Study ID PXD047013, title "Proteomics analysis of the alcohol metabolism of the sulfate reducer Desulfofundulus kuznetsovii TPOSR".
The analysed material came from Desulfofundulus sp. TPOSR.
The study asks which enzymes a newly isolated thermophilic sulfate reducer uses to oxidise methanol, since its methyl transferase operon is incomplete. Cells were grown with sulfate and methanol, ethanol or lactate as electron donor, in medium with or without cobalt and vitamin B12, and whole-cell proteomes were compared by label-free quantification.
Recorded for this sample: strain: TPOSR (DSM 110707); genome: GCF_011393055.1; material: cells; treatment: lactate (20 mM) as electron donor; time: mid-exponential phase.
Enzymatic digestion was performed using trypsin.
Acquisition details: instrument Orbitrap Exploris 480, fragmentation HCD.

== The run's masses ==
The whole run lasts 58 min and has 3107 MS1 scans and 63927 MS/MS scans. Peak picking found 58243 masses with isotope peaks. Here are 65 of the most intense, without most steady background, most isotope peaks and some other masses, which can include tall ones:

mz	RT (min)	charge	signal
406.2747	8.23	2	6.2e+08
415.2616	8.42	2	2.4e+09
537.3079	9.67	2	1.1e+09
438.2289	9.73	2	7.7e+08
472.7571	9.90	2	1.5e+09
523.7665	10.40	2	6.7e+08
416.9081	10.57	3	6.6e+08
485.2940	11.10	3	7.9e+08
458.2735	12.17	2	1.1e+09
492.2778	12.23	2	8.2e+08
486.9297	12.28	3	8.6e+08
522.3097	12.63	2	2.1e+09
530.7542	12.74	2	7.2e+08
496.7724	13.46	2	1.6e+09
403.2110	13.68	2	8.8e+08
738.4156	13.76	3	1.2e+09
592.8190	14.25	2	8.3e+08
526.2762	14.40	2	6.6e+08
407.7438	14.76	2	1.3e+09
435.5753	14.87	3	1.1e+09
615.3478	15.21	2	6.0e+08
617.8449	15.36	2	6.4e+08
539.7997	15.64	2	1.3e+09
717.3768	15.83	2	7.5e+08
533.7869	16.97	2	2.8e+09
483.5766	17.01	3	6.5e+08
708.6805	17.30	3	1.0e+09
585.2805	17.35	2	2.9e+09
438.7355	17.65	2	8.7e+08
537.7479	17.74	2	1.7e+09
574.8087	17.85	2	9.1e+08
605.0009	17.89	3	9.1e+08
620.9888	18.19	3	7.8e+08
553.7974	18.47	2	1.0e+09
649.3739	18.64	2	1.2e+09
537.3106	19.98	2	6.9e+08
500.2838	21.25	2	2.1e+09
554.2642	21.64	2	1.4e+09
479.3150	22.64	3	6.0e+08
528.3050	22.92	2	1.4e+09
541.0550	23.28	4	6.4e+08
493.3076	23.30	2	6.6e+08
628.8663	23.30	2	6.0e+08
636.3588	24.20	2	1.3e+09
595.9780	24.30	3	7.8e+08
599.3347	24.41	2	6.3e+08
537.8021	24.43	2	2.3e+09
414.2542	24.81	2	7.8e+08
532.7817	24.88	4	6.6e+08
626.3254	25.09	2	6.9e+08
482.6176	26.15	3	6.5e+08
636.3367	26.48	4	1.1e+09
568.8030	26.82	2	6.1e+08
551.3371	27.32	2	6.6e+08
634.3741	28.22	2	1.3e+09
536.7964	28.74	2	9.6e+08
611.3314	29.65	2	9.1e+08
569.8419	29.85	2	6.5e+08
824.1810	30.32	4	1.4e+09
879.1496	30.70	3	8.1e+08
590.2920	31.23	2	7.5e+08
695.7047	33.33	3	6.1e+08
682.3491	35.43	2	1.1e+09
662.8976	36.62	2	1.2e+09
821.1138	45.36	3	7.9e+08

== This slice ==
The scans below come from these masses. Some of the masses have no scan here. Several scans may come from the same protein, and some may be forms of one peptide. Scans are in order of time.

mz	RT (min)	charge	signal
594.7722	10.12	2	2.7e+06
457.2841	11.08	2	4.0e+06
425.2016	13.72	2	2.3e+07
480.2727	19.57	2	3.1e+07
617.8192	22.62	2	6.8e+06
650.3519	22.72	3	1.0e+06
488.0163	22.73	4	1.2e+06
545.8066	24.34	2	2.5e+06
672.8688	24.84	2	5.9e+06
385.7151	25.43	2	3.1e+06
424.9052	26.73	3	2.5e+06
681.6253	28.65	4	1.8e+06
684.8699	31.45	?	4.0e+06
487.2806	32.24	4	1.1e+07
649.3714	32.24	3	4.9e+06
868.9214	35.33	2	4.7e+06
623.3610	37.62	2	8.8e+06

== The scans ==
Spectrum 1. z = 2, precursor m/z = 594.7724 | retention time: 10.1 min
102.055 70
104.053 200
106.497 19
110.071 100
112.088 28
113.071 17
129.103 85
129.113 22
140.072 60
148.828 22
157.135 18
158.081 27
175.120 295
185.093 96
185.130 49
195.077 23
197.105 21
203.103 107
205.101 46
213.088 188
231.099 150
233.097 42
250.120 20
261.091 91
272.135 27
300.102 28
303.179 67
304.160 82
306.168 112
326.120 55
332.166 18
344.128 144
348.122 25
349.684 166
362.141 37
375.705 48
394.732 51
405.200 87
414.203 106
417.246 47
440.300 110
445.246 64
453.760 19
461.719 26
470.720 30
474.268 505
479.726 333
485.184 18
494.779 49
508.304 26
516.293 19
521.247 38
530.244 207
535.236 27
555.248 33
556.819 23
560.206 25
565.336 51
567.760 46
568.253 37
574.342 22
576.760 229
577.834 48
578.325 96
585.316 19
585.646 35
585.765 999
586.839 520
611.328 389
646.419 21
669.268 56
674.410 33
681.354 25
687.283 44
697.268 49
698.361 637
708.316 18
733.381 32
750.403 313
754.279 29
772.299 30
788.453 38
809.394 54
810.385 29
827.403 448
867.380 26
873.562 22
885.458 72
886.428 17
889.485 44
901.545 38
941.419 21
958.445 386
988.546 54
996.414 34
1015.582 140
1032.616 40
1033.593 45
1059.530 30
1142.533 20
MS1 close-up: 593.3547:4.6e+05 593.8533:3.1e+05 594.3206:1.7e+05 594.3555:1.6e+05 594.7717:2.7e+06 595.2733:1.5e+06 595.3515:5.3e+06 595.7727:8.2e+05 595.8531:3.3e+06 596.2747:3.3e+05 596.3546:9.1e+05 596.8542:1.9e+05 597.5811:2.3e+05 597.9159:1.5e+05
Labelled peaks:
mz,ion
175.120,y1 +R
304.160,y2 +E
417.246,y3 +I
474.268,y4 +G
611.328,y5 +H
306.168,y5^2+
698.361,y6 +S
349.684,y6^2+
827.403,y7 +E
414.203,y7^2+
958.445,y8 +M
479.726,y8^2+
530.244,y9^2+ +T
231.099,b2 +ET
362.141,b3 +M
772.299,b7
809.394,y7-H2O
810.385,y7-NH3
405.200,y7-H2O^2+
941.419,y8-NH3
470.720,y8-H2O^2+
521.247,y9-H2O^2+
213.088,b2-H2O
344.128,b3-H2O
560.206,b5-H2O
697.268,b6-H2O
754.279,b7-H2O
996.414,b9-H2O
102.055,a1
203.103,a2
585.765,prec-H2O^2+
205.101,internal TM-CO
233.097,internal TM
261.091,internal ME
348.122,internal MES
485.184,internal MESH
104.053,immonium M
110.071,immonium H
112.088,immonium R-NH3
129.113,immonium R
Possible sequences:
  ETMESHGIER | 99%

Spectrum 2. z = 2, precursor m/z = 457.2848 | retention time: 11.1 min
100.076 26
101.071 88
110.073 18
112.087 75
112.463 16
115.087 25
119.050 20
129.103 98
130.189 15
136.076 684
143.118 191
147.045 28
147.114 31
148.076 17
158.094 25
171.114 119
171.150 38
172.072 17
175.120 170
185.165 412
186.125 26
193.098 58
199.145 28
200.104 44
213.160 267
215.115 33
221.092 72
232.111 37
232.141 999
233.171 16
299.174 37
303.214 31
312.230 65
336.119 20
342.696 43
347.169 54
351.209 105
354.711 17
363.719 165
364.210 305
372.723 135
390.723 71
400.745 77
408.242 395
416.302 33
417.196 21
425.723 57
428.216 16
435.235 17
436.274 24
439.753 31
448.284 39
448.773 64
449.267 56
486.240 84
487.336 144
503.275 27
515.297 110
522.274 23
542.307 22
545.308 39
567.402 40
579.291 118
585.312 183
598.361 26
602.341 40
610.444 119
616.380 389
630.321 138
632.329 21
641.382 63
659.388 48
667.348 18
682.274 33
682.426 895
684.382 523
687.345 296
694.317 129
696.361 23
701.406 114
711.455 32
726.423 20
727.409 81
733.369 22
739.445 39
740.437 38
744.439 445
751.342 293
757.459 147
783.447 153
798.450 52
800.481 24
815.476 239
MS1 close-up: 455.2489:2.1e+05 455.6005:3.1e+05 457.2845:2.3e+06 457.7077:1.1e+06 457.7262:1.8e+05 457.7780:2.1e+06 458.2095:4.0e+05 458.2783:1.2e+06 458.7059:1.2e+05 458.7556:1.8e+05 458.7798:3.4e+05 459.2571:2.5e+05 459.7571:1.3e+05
Labelled peaks:
mz,ion
175.120,y1 +R
232.141,y2 +G
347.169,y3 +D
503.275,y4 +R
602.341,y5 +V
701.406,y6 +V
351.209,y6^2+
800.481,y7 +V
400.745,y7^2+
213.160,b2 +LV
312.230,b3 +V
567.402,b5 +VR
682.426,b6 +D
739.445,b7 +G
158.094,y1-NH3
215.115,y2-NH3
486.240,y4-NH3
585.312,y5-NH3
684.382,y6-NH3
342.696,y6-NH3^2+
783.447,y7-NH3
185.165,a2
711.455,a7
448.284,prec-H2O^2+
448.773,prec-NH3^2+
171.150,internal VV-CO
199.145,internal VV
112.087,immonium R-NH3
Possible sequences:
  LVVVRDGR | 99%

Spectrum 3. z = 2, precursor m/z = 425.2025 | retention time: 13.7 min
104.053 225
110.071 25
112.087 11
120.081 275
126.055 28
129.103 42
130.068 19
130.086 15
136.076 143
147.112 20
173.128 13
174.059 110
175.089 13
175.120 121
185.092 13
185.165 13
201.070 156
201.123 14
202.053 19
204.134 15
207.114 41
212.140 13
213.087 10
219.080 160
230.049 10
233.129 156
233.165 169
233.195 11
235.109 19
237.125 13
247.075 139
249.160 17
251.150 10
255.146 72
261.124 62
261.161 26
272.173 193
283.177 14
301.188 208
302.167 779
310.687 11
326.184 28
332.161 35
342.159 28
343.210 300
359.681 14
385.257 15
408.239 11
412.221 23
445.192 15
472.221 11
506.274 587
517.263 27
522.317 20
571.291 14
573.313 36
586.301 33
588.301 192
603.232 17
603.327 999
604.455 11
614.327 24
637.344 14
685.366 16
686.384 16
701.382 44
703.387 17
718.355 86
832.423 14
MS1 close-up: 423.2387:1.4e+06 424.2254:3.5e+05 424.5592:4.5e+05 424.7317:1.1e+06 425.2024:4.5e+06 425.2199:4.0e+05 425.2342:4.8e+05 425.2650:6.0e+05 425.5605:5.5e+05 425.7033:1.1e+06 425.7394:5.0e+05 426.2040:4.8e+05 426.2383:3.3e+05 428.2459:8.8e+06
Labelled peaks:
mz,ion
175.120,y1 +R
272.173,y2 +P
343.210,y3 +A
506.274,y4 +Y
603.327,y5 +P
302.167,y5^2+
718.355,y6 +D
359.681,y6^2+
247.075,b2 +MD
255.146,y2-NH3
326.184,y3-NH3
586.301,y5-NH3
219.080,a2
185.092,internal DP-CO
207.114,internal YA-CO
213.087,internal DP
233.129,internal PY-CO
235.109,internal YA
261.124,internal PY
332.161,internal PYA
104.053,immonium M
112.087,immonium R-NH3
136.076,immonium Y
Possible sequences:
  MDPYAPR | 99%

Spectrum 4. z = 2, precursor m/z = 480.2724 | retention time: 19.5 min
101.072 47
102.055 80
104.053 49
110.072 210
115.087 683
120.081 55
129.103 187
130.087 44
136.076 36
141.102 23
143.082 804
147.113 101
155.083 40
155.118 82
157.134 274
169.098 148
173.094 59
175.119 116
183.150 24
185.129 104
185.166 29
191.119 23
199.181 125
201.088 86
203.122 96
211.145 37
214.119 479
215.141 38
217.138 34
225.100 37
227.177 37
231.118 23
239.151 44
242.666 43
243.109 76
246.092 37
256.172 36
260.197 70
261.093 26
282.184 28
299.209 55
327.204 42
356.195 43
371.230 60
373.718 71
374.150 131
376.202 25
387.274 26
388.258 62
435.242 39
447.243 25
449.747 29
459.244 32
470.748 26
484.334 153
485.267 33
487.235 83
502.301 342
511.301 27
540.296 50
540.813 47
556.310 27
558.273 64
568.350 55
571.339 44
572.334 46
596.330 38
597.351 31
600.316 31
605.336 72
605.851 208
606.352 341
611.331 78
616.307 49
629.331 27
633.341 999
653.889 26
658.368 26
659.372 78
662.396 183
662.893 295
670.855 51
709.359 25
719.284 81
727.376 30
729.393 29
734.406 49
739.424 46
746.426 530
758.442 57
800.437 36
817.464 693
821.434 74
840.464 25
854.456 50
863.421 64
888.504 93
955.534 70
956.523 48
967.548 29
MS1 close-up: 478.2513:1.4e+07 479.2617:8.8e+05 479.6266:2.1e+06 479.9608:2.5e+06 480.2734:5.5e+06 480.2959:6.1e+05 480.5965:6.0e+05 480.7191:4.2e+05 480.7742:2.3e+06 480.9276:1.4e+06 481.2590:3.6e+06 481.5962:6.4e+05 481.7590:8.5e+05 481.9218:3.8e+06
Labelled peaks:
mz,ion
147.113,y1 +K
260.197,y2 +L
388.258,y3 +Q
502.301,y4 +N
633.341,y5 +M
746.426,y6 +L
373.718,y6^2+
817.464,y7 +A
888.504,y8 +A
143.082,b2 +AA
214.119,b3 +A
327.204,b4 +L
129.103,y1-H2O
130.087,y1-NH3
371.230,y3-NH3
729.393,y6-NH3
800.437,y7-NH3
115.087,a2
299.209,a4
157.134,internal AL-CO
185.129,internal AL
243.109,internal NQ
246.092,internal MN
356.195,internal NQL
374.150,internal MNQ
487.235,internal LMNQ
101.072,immonium Q
104.053,immonium M
Possible sequences:
  AAALMNQLK | 99%

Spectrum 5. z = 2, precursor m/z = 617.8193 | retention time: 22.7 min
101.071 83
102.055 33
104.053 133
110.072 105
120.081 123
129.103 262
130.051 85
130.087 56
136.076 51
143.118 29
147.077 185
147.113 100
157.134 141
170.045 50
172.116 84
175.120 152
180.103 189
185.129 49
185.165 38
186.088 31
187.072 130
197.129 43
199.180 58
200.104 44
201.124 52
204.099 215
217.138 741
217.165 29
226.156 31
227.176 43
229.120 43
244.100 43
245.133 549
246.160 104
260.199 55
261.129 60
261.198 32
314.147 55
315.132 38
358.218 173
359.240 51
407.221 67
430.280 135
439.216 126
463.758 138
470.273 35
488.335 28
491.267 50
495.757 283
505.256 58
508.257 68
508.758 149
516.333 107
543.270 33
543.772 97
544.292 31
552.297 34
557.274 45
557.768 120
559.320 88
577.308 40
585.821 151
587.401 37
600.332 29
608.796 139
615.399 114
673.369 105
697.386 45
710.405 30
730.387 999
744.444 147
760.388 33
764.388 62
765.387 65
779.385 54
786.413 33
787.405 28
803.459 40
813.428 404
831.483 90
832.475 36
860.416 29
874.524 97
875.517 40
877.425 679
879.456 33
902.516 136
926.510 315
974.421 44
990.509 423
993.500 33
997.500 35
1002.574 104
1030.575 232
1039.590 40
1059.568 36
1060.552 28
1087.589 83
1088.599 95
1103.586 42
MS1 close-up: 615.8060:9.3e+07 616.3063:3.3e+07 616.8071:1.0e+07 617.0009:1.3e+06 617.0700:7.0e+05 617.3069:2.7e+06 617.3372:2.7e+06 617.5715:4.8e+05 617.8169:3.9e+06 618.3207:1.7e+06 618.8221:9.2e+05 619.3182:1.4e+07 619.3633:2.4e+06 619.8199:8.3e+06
Labelled peaks:
mz,ion
175.120,y1 +R
246.160,y2 +A
359.240,y3 +I
430.280,y4 +A
559.320,y5 +E
673.369,y6 +N
730.387,y7 +G
877.425,y8 +M[Oxidation]
439.216,y8^2+
990.509,y9 +L
495.757,y9^2+
1103.586,y10 +L
552.297,y10^2+
245.133,b2 +ML
358.218,b3 +L
505.256,b4 +M[Oxidation]
813.428,y8-CH4SO
926.510,y9-CH4SO
463.758,y9-CH4SO^2+
1039.590,y10-CH4SO
217.138,a2
585.821,prec-CH4SO^2+
157.134,internal AI-CO
185.129,internal AI
199.180,internal LL-CO
227.176,internal LL
261.129,internal LM[Oxidation]
315.132,internal NEA
102.055,immonium E
104.053,immonium M
Possible sequences:
  MLLM[Oxidation]GNEAIAR | 99%

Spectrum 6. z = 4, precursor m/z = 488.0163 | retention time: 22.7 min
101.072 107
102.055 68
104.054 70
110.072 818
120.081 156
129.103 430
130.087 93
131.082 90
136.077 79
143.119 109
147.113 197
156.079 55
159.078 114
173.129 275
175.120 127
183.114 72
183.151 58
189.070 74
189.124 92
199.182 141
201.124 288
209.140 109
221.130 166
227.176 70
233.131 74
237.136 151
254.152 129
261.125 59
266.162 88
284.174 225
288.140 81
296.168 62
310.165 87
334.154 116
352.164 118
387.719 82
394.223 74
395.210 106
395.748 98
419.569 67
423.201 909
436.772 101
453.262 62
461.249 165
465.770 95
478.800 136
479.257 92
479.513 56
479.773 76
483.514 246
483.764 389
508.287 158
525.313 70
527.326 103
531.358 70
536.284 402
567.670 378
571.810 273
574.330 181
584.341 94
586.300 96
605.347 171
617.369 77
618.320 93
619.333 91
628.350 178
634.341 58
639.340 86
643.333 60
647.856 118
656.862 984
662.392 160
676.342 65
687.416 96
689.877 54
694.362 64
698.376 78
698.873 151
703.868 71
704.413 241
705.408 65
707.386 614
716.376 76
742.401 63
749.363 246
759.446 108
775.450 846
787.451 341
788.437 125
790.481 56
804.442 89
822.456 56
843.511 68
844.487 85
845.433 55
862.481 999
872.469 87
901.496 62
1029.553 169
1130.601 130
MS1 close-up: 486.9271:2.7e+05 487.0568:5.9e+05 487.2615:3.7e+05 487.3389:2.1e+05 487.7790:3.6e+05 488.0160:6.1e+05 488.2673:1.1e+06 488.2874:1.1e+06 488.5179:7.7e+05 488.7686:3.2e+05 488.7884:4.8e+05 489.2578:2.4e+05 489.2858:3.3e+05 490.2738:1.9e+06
Labelled peaks:
mz,ion
147.113,y1 +K
284.174,y2 +H
525.313,y4 +LQ
872.469,y7 +AEF
571.810,y9^2+ +NR
628.350,y10^2+ +L
656.862,y11^2+ +G
707.386,y12^2+ +T
237.136,b2 +HV
352.164,b3 +D
423.201,b4 +A
536.284,b5 +L
694.362,b7 +TG
461.249,b9^2+ +LN
639.340,b12^2+ +RAE
129.103,y1-H2O
130.087,y1-NH3
266.162,y2-H2O
394.223,y3-H2O
395.210,y3-NH3
508.287,y4-NH3
647.856,y11-H2O^2+
698.376,y12-H2O^2+
698.873,y12-NH3^2+
334.154,b3-H2O
310.165,b6-H2O^2+
676.342,b7-H2O
1130.601,b11-H2O
703.868,b13-H2O^2+
209.140,a2
483.514,prec-H2O^4+
483.764,prec-NH3^4+
131.082,internal TG-CO
159.078,internal TG
101.072,immonium Q
102.055,immonium E
110.072,immonium H
120.081,immonium F
Possible sequences:
  HVDALTGLNRAEFLQHK | 99%

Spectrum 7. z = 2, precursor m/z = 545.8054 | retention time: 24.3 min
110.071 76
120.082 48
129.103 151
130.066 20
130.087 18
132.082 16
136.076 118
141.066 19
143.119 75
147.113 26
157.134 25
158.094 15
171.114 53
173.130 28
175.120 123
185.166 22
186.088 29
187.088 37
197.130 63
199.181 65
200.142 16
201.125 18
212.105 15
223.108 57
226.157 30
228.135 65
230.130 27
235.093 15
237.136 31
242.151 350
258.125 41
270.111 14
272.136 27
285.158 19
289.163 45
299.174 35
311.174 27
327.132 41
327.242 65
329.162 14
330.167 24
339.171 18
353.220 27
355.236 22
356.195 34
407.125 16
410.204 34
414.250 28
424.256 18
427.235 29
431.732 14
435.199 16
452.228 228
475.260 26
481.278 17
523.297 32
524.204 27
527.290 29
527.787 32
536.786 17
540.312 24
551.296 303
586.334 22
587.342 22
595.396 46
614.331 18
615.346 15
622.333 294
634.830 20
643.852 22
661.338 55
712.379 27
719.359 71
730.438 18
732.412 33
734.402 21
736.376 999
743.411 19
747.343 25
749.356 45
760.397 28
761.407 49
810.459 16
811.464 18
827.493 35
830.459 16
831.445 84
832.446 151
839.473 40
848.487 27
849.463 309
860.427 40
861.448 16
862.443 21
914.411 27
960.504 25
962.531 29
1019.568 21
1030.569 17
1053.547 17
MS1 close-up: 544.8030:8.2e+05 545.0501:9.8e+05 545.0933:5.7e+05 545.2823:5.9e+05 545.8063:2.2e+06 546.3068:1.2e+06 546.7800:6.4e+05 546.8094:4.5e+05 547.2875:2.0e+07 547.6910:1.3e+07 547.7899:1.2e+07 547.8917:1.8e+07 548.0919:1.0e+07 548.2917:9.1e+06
Labelled peaks:
mz,ion
175.120,y1 +R
289.163,y2 +N
452.228,y3 +Y
551.296,y4 +V
622.333,y5 +A
736.376,y6 +N
849.463,y7 +I
1019.568,y9 +GL
242.151,b3 +AGL
355.236,b4 +I
540.312,b6 +NA
158.094,y1-NH3
272.136,y2-NH3
435.199,y3-NH3
327.242,a4
143.119,internal GL-CO
171.114,internal GL
186.088,internal NA
200.142,internal IN-CO
228.135,internal IN
285.158,internal NAV
299.174,internal INA
136.076,immonium Y
Possible sequences:
  AGLINAVYNR | 99%

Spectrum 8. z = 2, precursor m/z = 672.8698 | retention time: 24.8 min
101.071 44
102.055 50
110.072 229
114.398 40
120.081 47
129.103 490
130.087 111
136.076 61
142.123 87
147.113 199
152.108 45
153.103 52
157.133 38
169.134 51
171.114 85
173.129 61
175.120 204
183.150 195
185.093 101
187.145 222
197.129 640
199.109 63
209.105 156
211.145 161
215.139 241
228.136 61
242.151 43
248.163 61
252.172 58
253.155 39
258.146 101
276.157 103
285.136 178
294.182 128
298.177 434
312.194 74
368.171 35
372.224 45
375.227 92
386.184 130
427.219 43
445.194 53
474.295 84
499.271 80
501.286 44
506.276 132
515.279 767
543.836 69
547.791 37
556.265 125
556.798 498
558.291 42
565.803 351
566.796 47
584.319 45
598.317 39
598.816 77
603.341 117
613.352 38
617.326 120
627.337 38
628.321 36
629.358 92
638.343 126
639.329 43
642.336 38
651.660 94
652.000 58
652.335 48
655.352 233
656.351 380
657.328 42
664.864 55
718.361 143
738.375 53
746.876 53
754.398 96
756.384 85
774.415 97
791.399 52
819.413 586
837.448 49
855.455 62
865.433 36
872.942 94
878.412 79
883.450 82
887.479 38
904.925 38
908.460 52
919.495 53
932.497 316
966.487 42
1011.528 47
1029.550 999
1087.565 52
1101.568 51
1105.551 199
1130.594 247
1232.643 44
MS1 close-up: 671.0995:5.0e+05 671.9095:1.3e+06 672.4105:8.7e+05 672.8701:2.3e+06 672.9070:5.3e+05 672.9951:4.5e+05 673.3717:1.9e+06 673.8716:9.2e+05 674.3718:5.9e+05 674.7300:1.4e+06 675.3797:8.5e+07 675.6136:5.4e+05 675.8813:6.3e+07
Labelled peaks:
mz,ion
147.113,y1 +K
276.157,y2 +E
375.227,y3 +V
474.295,y4 +V
603.341,y5 +E
718.361,y6 +D
819.413,y7 +T
932.497,y8 +L
1029.550,y9 +P
515.279,y9^2+
1130.594,y10 +T
565.803,y10^2+
215.139,b2 +LT
129.103,y1-H2O
130.087,y1-NH3
258.146,y2-H2O
1011.528,y9-H2O
506.276,y9-H2O^2+
556.798,y10-H2O^2+
197.129,b2-H2O
298.177,b3-H2O
187.145,a2
171.114,internal TP-CO
183.150,internal PL-CO
199.109,internal TP
211.145,internal PL
294.182,internal TPL-H2O
312.194,internal TPL
427.219,internal PLTD
445.194,internal TDEV
556.265,internal PLTDE
102.055,immonium E
Possible sequences:
  LTTPLTDEVVEK | 99%

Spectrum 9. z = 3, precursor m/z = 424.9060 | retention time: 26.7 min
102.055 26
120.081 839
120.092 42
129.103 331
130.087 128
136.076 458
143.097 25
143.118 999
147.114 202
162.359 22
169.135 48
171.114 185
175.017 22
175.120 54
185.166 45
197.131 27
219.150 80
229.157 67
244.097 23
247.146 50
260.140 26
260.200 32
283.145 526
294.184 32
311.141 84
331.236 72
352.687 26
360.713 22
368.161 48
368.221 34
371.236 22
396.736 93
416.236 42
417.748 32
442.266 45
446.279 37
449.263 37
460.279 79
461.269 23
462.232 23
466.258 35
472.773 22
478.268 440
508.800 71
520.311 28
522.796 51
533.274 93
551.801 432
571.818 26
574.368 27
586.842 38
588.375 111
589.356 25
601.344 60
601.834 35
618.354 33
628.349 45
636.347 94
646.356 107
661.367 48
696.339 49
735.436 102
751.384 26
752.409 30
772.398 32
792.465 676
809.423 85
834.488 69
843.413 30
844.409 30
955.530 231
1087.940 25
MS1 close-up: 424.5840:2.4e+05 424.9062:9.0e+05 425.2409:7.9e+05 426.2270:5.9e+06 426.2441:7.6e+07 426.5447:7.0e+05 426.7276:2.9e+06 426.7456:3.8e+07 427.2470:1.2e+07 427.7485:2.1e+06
Labelled peaks:
mz,ion
147.114,y1 +K
260.200,y2 +L
331.236,y3 +A
460.279,y4 +E
588.375,y5 +K
735.436,y6 +F
368.221,y6^2+
792.465,y7 +G
396.736,y7^2+
955.530,y8 +Y
478.268,y8^2+
551.801,y9^2+ +F
601.344,y10^2+ +V
171.114,b2 +AV
129.103,y1-H2O
130.087,y1-NH3
442.266,y4-H2O
143.118,a2
219.150,internal VF-CO
247.146,internal VF
283.145,internal FY-CO
311.141,internal FY
368.161,internal FYG
102.055,immonium E
120.081,immonium F
136.076,immonium Y
Possible sequences:
  AVFYGFKEALK | 99%

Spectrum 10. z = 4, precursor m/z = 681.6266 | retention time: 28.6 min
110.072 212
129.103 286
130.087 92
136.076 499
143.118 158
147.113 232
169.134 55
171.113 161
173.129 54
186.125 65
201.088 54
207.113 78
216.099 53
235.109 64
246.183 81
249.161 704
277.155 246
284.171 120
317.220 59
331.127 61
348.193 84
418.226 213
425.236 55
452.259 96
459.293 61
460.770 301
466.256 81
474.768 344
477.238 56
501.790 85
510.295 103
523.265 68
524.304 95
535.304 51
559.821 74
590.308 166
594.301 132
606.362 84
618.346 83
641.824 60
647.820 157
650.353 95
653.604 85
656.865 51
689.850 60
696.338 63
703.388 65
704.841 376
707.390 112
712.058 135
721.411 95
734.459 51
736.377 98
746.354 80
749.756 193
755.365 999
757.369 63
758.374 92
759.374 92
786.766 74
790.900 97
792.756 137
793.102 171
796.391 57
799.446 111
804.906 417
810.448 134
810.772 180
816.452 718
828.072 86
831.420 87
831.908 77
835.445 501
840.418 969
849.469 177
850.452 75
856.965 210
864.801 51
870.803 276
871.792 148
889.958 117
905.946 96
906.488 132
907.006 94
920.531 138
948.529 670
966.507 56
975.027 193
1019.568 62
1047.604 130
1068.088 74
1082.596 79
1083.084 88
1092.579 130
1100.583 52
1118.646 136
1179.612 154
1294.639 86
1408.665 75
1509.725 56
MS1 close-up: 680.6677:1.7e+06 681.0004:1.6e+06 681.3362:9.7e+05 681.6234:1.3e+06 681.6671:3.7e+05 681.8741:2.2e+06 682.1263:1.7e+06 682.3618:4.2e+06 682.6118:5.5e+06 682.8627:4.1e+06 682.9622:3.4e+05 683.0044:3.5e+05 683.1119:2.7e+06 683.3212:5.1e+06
Against scan 6, the neutral mass is about 774.44 Da heavier. Shared peaks include scan 6's y1, y2, y11^2+ and y12^2+.
Labelled peaks:
mz,ion
147.113,y1 +K
284.171,y2 +H
656.865,y11^2+
707.390,y12^2+ +T
799.446,y14^2+ +AL
856.965,y15^2+ +D
906.488,y16^2+ +V
975.027,y17^2+ +H
650.353,y17^3+
712.058,y19^3+ +GK
749.756,y20^3+ +I
792.756,y21^3+ +E
816.452,y22^3+ +A
870.803,y23^3+ +Y
277.155,b2 +LY
348.193,b3 +A
477.238,b4 +E
129.103,y1-H2O
130.087,y1-NH3
966.507,y17-NH3^2+
1179.612,b11-H2O
249.161,a2
110.072,immonium H
136.076,immonium Y
Possible sequences:
  LYAEIGKHVDALTGLNRAEFLQHK | 99%

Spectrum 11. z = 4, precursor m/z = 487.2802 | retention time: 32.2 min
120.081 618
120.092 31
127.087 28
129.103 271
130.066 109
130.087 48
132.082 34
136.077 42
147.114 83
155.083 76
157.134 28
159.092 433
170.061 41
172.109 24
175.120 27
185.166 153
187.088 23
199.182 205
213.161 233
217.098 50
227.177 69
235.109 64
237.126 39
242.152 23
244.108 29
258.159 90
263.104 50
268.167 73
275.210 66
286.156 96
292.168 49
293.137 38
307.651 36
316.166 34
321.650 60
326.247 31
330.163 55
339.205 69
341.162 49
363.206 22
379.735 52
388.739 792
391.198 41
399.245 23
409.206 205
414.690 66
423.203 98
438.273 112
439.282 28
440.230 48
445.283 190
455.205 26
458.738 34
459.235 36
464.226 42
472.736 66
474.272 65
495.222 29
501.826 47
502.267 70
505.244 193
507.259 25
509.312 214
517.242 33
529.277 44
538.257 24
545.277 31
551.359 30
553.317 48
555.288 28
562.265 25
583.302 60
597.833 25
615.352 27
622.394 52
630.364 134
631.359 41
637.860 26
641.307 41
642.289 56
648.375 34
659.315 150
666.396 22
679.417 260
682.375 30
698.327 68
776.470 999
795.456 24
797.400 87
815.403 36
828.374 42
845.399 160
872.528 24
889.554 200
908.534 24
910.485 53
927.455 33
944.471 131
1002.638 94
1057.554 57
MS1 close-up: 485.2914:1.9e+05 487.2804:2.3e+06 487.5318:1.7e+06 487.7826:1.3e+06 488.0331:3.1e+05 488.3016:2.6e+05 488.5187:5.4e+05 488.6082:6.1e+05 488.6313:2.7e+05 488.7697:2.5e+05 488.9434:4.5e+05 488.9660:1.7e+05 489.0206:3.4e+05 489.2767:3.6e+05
Labelled peaks:
mz,ion
147.114,y1 +K
275.210,y2 +K
438.273,y3 +Y
509.312,y4 +A
622.394,y5 +L
679.417,y6 +G
776.470,y7 +P
388.739,y7^2+
889.554,y8 +L
445.283,y8^2+
1002.638,y9 +I
501.826,y9^2+
551.359,y10^2+ +V
263.104,b2 +FD
391.198,b3 +K
505.244,b4 +N
659.315,b6 +PG
330.163,b6^2+
845.399,b7 +W
423.203,b7^2+
944.471,b8 +V
472.736,b8^2+
1057.554,b9 +I
529.277,b9^2+
129.103,y1-H2O
130.087,y1-NH3
872.528,y8-NH3
293.137,b5-NH3^2+
641.307,b6-H2O
642.289,b6-NH3
321.650,b6-NH3^2+
828.374,b7-NH3
414.690,b7-NH3^2+
464.226,b8-NH3^2+
235.109,a2
363.206,a3
127.087,internal PG-CO
155.083,internal PG
185.166,internal VI-CO
199.182,internal IL-CO
213.161,internal VI
227.177,internal IL
242.152,internal GLA
244.108,internal GW
258.159,internal WV-CO
268.167,internal LPG
286.156,internal WV
292.168,internal YK
326.247,internal VIL
339.205,internal PGLA
341.162,internal PGW
440.230,internal PGWV
455.205,internal NPGW
502.267,internal PGLAY
553.317,internal PGWVI
630.364,internal PGLAYK
120.081,immonium F
136.077,immonium Y
159.092,immonium W
Possible sequences:
  FDKNPGWVILPGLAYKK | 99%

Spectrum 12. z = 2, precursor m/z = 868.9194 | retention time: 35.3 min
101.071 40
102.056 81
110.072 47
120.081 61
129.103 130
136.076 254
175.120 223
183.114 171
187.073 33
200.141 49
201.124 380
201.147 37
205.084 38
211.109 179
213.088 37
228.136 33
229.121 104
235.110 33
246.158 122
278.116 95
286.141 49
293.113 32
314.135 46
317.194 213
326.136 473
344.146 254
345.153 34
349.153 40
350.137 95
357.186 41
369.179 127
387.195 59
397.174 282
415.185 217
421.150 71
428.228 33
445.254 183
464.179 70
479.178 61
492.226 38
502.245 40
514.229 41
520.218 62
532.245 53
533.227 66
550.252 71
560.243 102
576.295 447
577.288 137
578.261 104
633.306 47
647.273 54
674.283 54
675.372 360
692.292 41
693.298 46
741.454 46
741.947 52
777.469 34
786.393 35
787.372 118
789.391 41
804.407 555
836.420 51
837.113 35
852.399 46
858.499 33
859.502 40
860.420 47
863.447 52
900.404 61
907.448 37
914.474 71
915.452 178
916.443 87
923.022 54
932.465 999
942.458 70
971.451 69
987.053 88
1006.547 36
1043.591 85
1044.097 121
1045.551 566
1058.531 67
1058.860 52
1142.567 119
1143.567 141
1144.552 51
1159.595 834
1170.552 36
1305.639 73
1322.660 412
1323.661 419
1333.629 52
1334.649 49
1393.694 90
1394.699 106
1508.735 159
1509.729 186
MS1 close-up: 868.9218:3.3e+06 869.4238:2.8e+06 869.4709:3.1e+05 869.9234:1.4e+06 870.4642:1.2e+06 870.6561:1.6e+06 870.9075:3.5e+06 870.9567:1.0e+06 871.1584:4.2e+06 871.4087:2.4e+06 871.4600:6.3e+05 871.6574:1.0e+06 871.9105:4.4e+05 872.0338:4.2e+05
Labelled peaks:
mz,ion
175.120,y1 +R
246.158,y2 +A
317.194,y3 +A
445.254,y4 +Q
576.295,y5 +M
804.407,y7 +EV
932.465,y8 +Q
1045.551,y9 +L
1159.595,y10 +N
1322.660,y11 +Y
1393.694,y12 +A
1508.735,y13 +D
229.121,b2 +EV
344.146,b3 +D
415.185,b4 +A
692.292,b6 +YN
428.228,y4-NH3
786.393,y7-H2O
1142.567,y10-NH3
1305.639,y11-NH3
211.109,b2-H2O
326.136,b3-H2O
397.174,b4-H2O
560.243,b5-H2O
674.283,b6-H2O
787.372,b7-H2O
102.056,a1
201.124,a2
187.073,internal DA
200.141,internal NL-CO
228.136,internal NL
235.110,internal AY
278.116,internal YN
286.141,internal VDA
349.153,internal AYN
350.137,internal DAY
464.179,internal DAYN
101.071,immonium Q
136.076,immonium Y
1143.567,y10-NH3 iso1
1323.661,y11 iso1
1394.699,y12 iso1
1509.729,y13 iso1
Possible sequences:
  EVDAYNLQEVMQAAR | 99%

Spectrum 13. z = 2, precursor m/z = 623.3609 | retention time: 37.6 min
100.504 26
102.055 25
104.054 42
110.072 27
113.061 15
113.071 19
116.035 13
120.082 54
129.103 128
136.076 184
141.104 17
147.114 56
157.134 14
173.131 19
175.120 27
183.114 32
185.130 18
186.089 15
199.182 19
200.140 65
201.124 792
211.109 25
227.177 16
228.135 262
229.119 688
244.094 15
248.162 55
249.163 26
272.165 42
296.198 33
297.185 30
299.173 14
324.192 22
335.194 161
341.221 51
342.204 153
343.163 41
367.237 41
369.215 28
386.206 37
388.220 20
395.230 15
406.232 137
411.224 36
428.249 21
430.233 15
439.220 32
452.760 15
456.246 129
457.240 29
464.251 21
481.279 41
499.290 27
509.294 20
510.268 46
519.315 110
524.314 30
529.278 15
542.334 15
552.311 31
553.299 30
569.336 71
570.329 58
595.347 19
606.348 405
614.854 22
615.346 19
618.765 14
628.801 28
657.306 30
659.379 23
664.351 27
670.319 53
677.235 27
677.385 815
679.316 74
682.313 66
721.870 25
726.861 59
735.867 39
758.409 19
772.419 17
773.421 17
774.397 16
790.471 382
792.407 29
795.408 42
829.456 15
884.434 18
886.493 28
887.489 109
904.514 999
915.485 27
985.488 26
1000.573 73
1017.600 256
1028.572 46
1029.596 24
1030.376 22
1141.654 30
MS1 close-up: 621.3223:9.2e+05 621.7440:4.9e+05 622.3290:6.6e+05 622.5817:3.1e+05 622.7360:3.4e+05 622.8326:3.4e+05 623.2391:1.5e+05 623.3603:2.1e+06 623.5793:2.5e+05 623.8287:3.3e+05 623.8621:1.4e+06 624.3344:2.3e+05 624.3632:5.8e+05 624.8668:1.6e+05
Labelled peaks:
mz,ion
147.114,y1 +K
248.162,y2 +T
335.194,y3 +S
406.232,y4 +A
519.315,y5 +L
606.348,y6 +S
677.385,y7 +A
790.471,y8 +L
904.514,y9 +N
452.760,y9^2+
1017.600,y10 +I
229.119,b2 +DL
342.204,b3 +I
456.246,b4 +N
569.336,b5 +L
129.103,y1-H2O
388.220,y4-H2O
659.379,y7-H2O
887.489,y9-NH3
1000.573,y10-NH3
211.109,b2-H2O
324.192,b3-H2O
439.220,b4-NH3
201.124,a2
428.249,a4
157.134,internal LA-CO
185.130,internal LA
199.182,internal LI-CO
200.140,internal IN-CO
227.177,internal LI
228.135,internal IN
299.173,internal NLA
341.221,internal LIN
386.206,internal NLAS
Possible sequences:
  DLINLASLASTK | 99%

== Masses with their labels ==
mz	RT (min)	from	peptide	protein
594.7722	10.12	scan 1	ETMESHGIER	Diguanylate cyclase (GGDEF) domain-containing protein (A0A1M6J154)
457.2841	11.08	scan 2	LVVVRDGR	Diguanylate cyclase (GGDEF) domain-containing protein (A0A1M6J154)
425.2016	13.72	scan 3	MDPYAPR	Fumarate hydratase subunit beta (A0A1M6BK65)
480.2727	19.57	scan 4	AAALMNQLK	Diguanylate cyclase (GGDEF) domain-containing protein (A0A1M6J154)
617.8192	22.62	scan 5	MLLM[Oxidation]GNEAIAR	Indolepyruvate oxidoreductase subunit IorA (A0A1M6APK7)
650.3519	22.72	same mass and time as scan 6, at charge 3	HVDALTGLNRAEFLQHK	Diguanylate cyclase (GGDEF) domain-containing protein (A0A1M6J154)
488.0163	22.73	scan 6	HVDALTGLNRAEFLQHK	Diguanylate cyclase (GGDEF) domain-containing protein (A0A1M6J154)
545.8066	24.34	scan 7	AGLINAVYNR	Indolepyruvate oxidoreductase subunit IorA (A0A1M6APK7)
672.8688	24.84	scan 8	LTTPLTDEVVEK	Fumarate hydratase subunit beta (A0A1M6BK65)
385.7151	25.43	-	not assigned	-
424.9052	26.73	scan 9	AVFYGFKEALK	Indolepyruvate oxidoreductase subunit IorA (A0A1M6APK7)
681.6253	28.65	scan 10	LYAEIGKHVDALTGLNRAEFLQHK	Diguanylate cyclase (GGDEF) domain-containing protein (A0A1M6J154)
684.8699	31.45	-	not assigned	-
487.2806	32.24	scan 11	FDKNPGWVILPGLAYKK	Indolepyruvate oxidoreductase subunit IorA (A0A1M6APK7)
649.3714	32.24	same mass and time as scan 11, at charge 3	FDKNPGWVILPGLAYKK	Indolepyruvate oxidoreductase subunit IorA (A0A1M6APK7)
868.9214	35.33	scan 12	EVDAYNLQEVMQAAR	Indolepyruvate oxidoreductase subunit IorA (A0A1M6APK7)
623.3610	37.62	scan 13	DLINLASLASTK	Diguanylate cyclase (GGDEF) domain-containing protein (A0A1M6J154)

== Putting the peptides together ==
- Scans 1, 2, 4, 6, 10 and 13: 6 peptides of Diguanylate cyclase (GGDEF) domain-containing protein (SAMN02745219_02483, A0A1M6J154, Desulfofundulus thermosubterraneus). These scans cover residues 24-32, 84-101, 111-134 and 256-267 of its 287 residues.
- Scans 3 and 8: 2 peptides of Fumarate hydratase subunit beta (SAMN02745219_00423, A0A1M6BK65, Desulfofundulus thermosubterraneus). These scans cover residues 6-17 and 85-91 of its 184 residues.
- Scans 5, 7, 9, 11 and 12: 5 peptides of Indolepyruvate oxidoreductase subunit IorA (SAMN02745219_00227, A0A1M6APK7, Desulfofundulus thermosubterraneus). These scans cover residues 7-17, 190-206, 373-383, 447-456 and 508-522 of its 606 residues.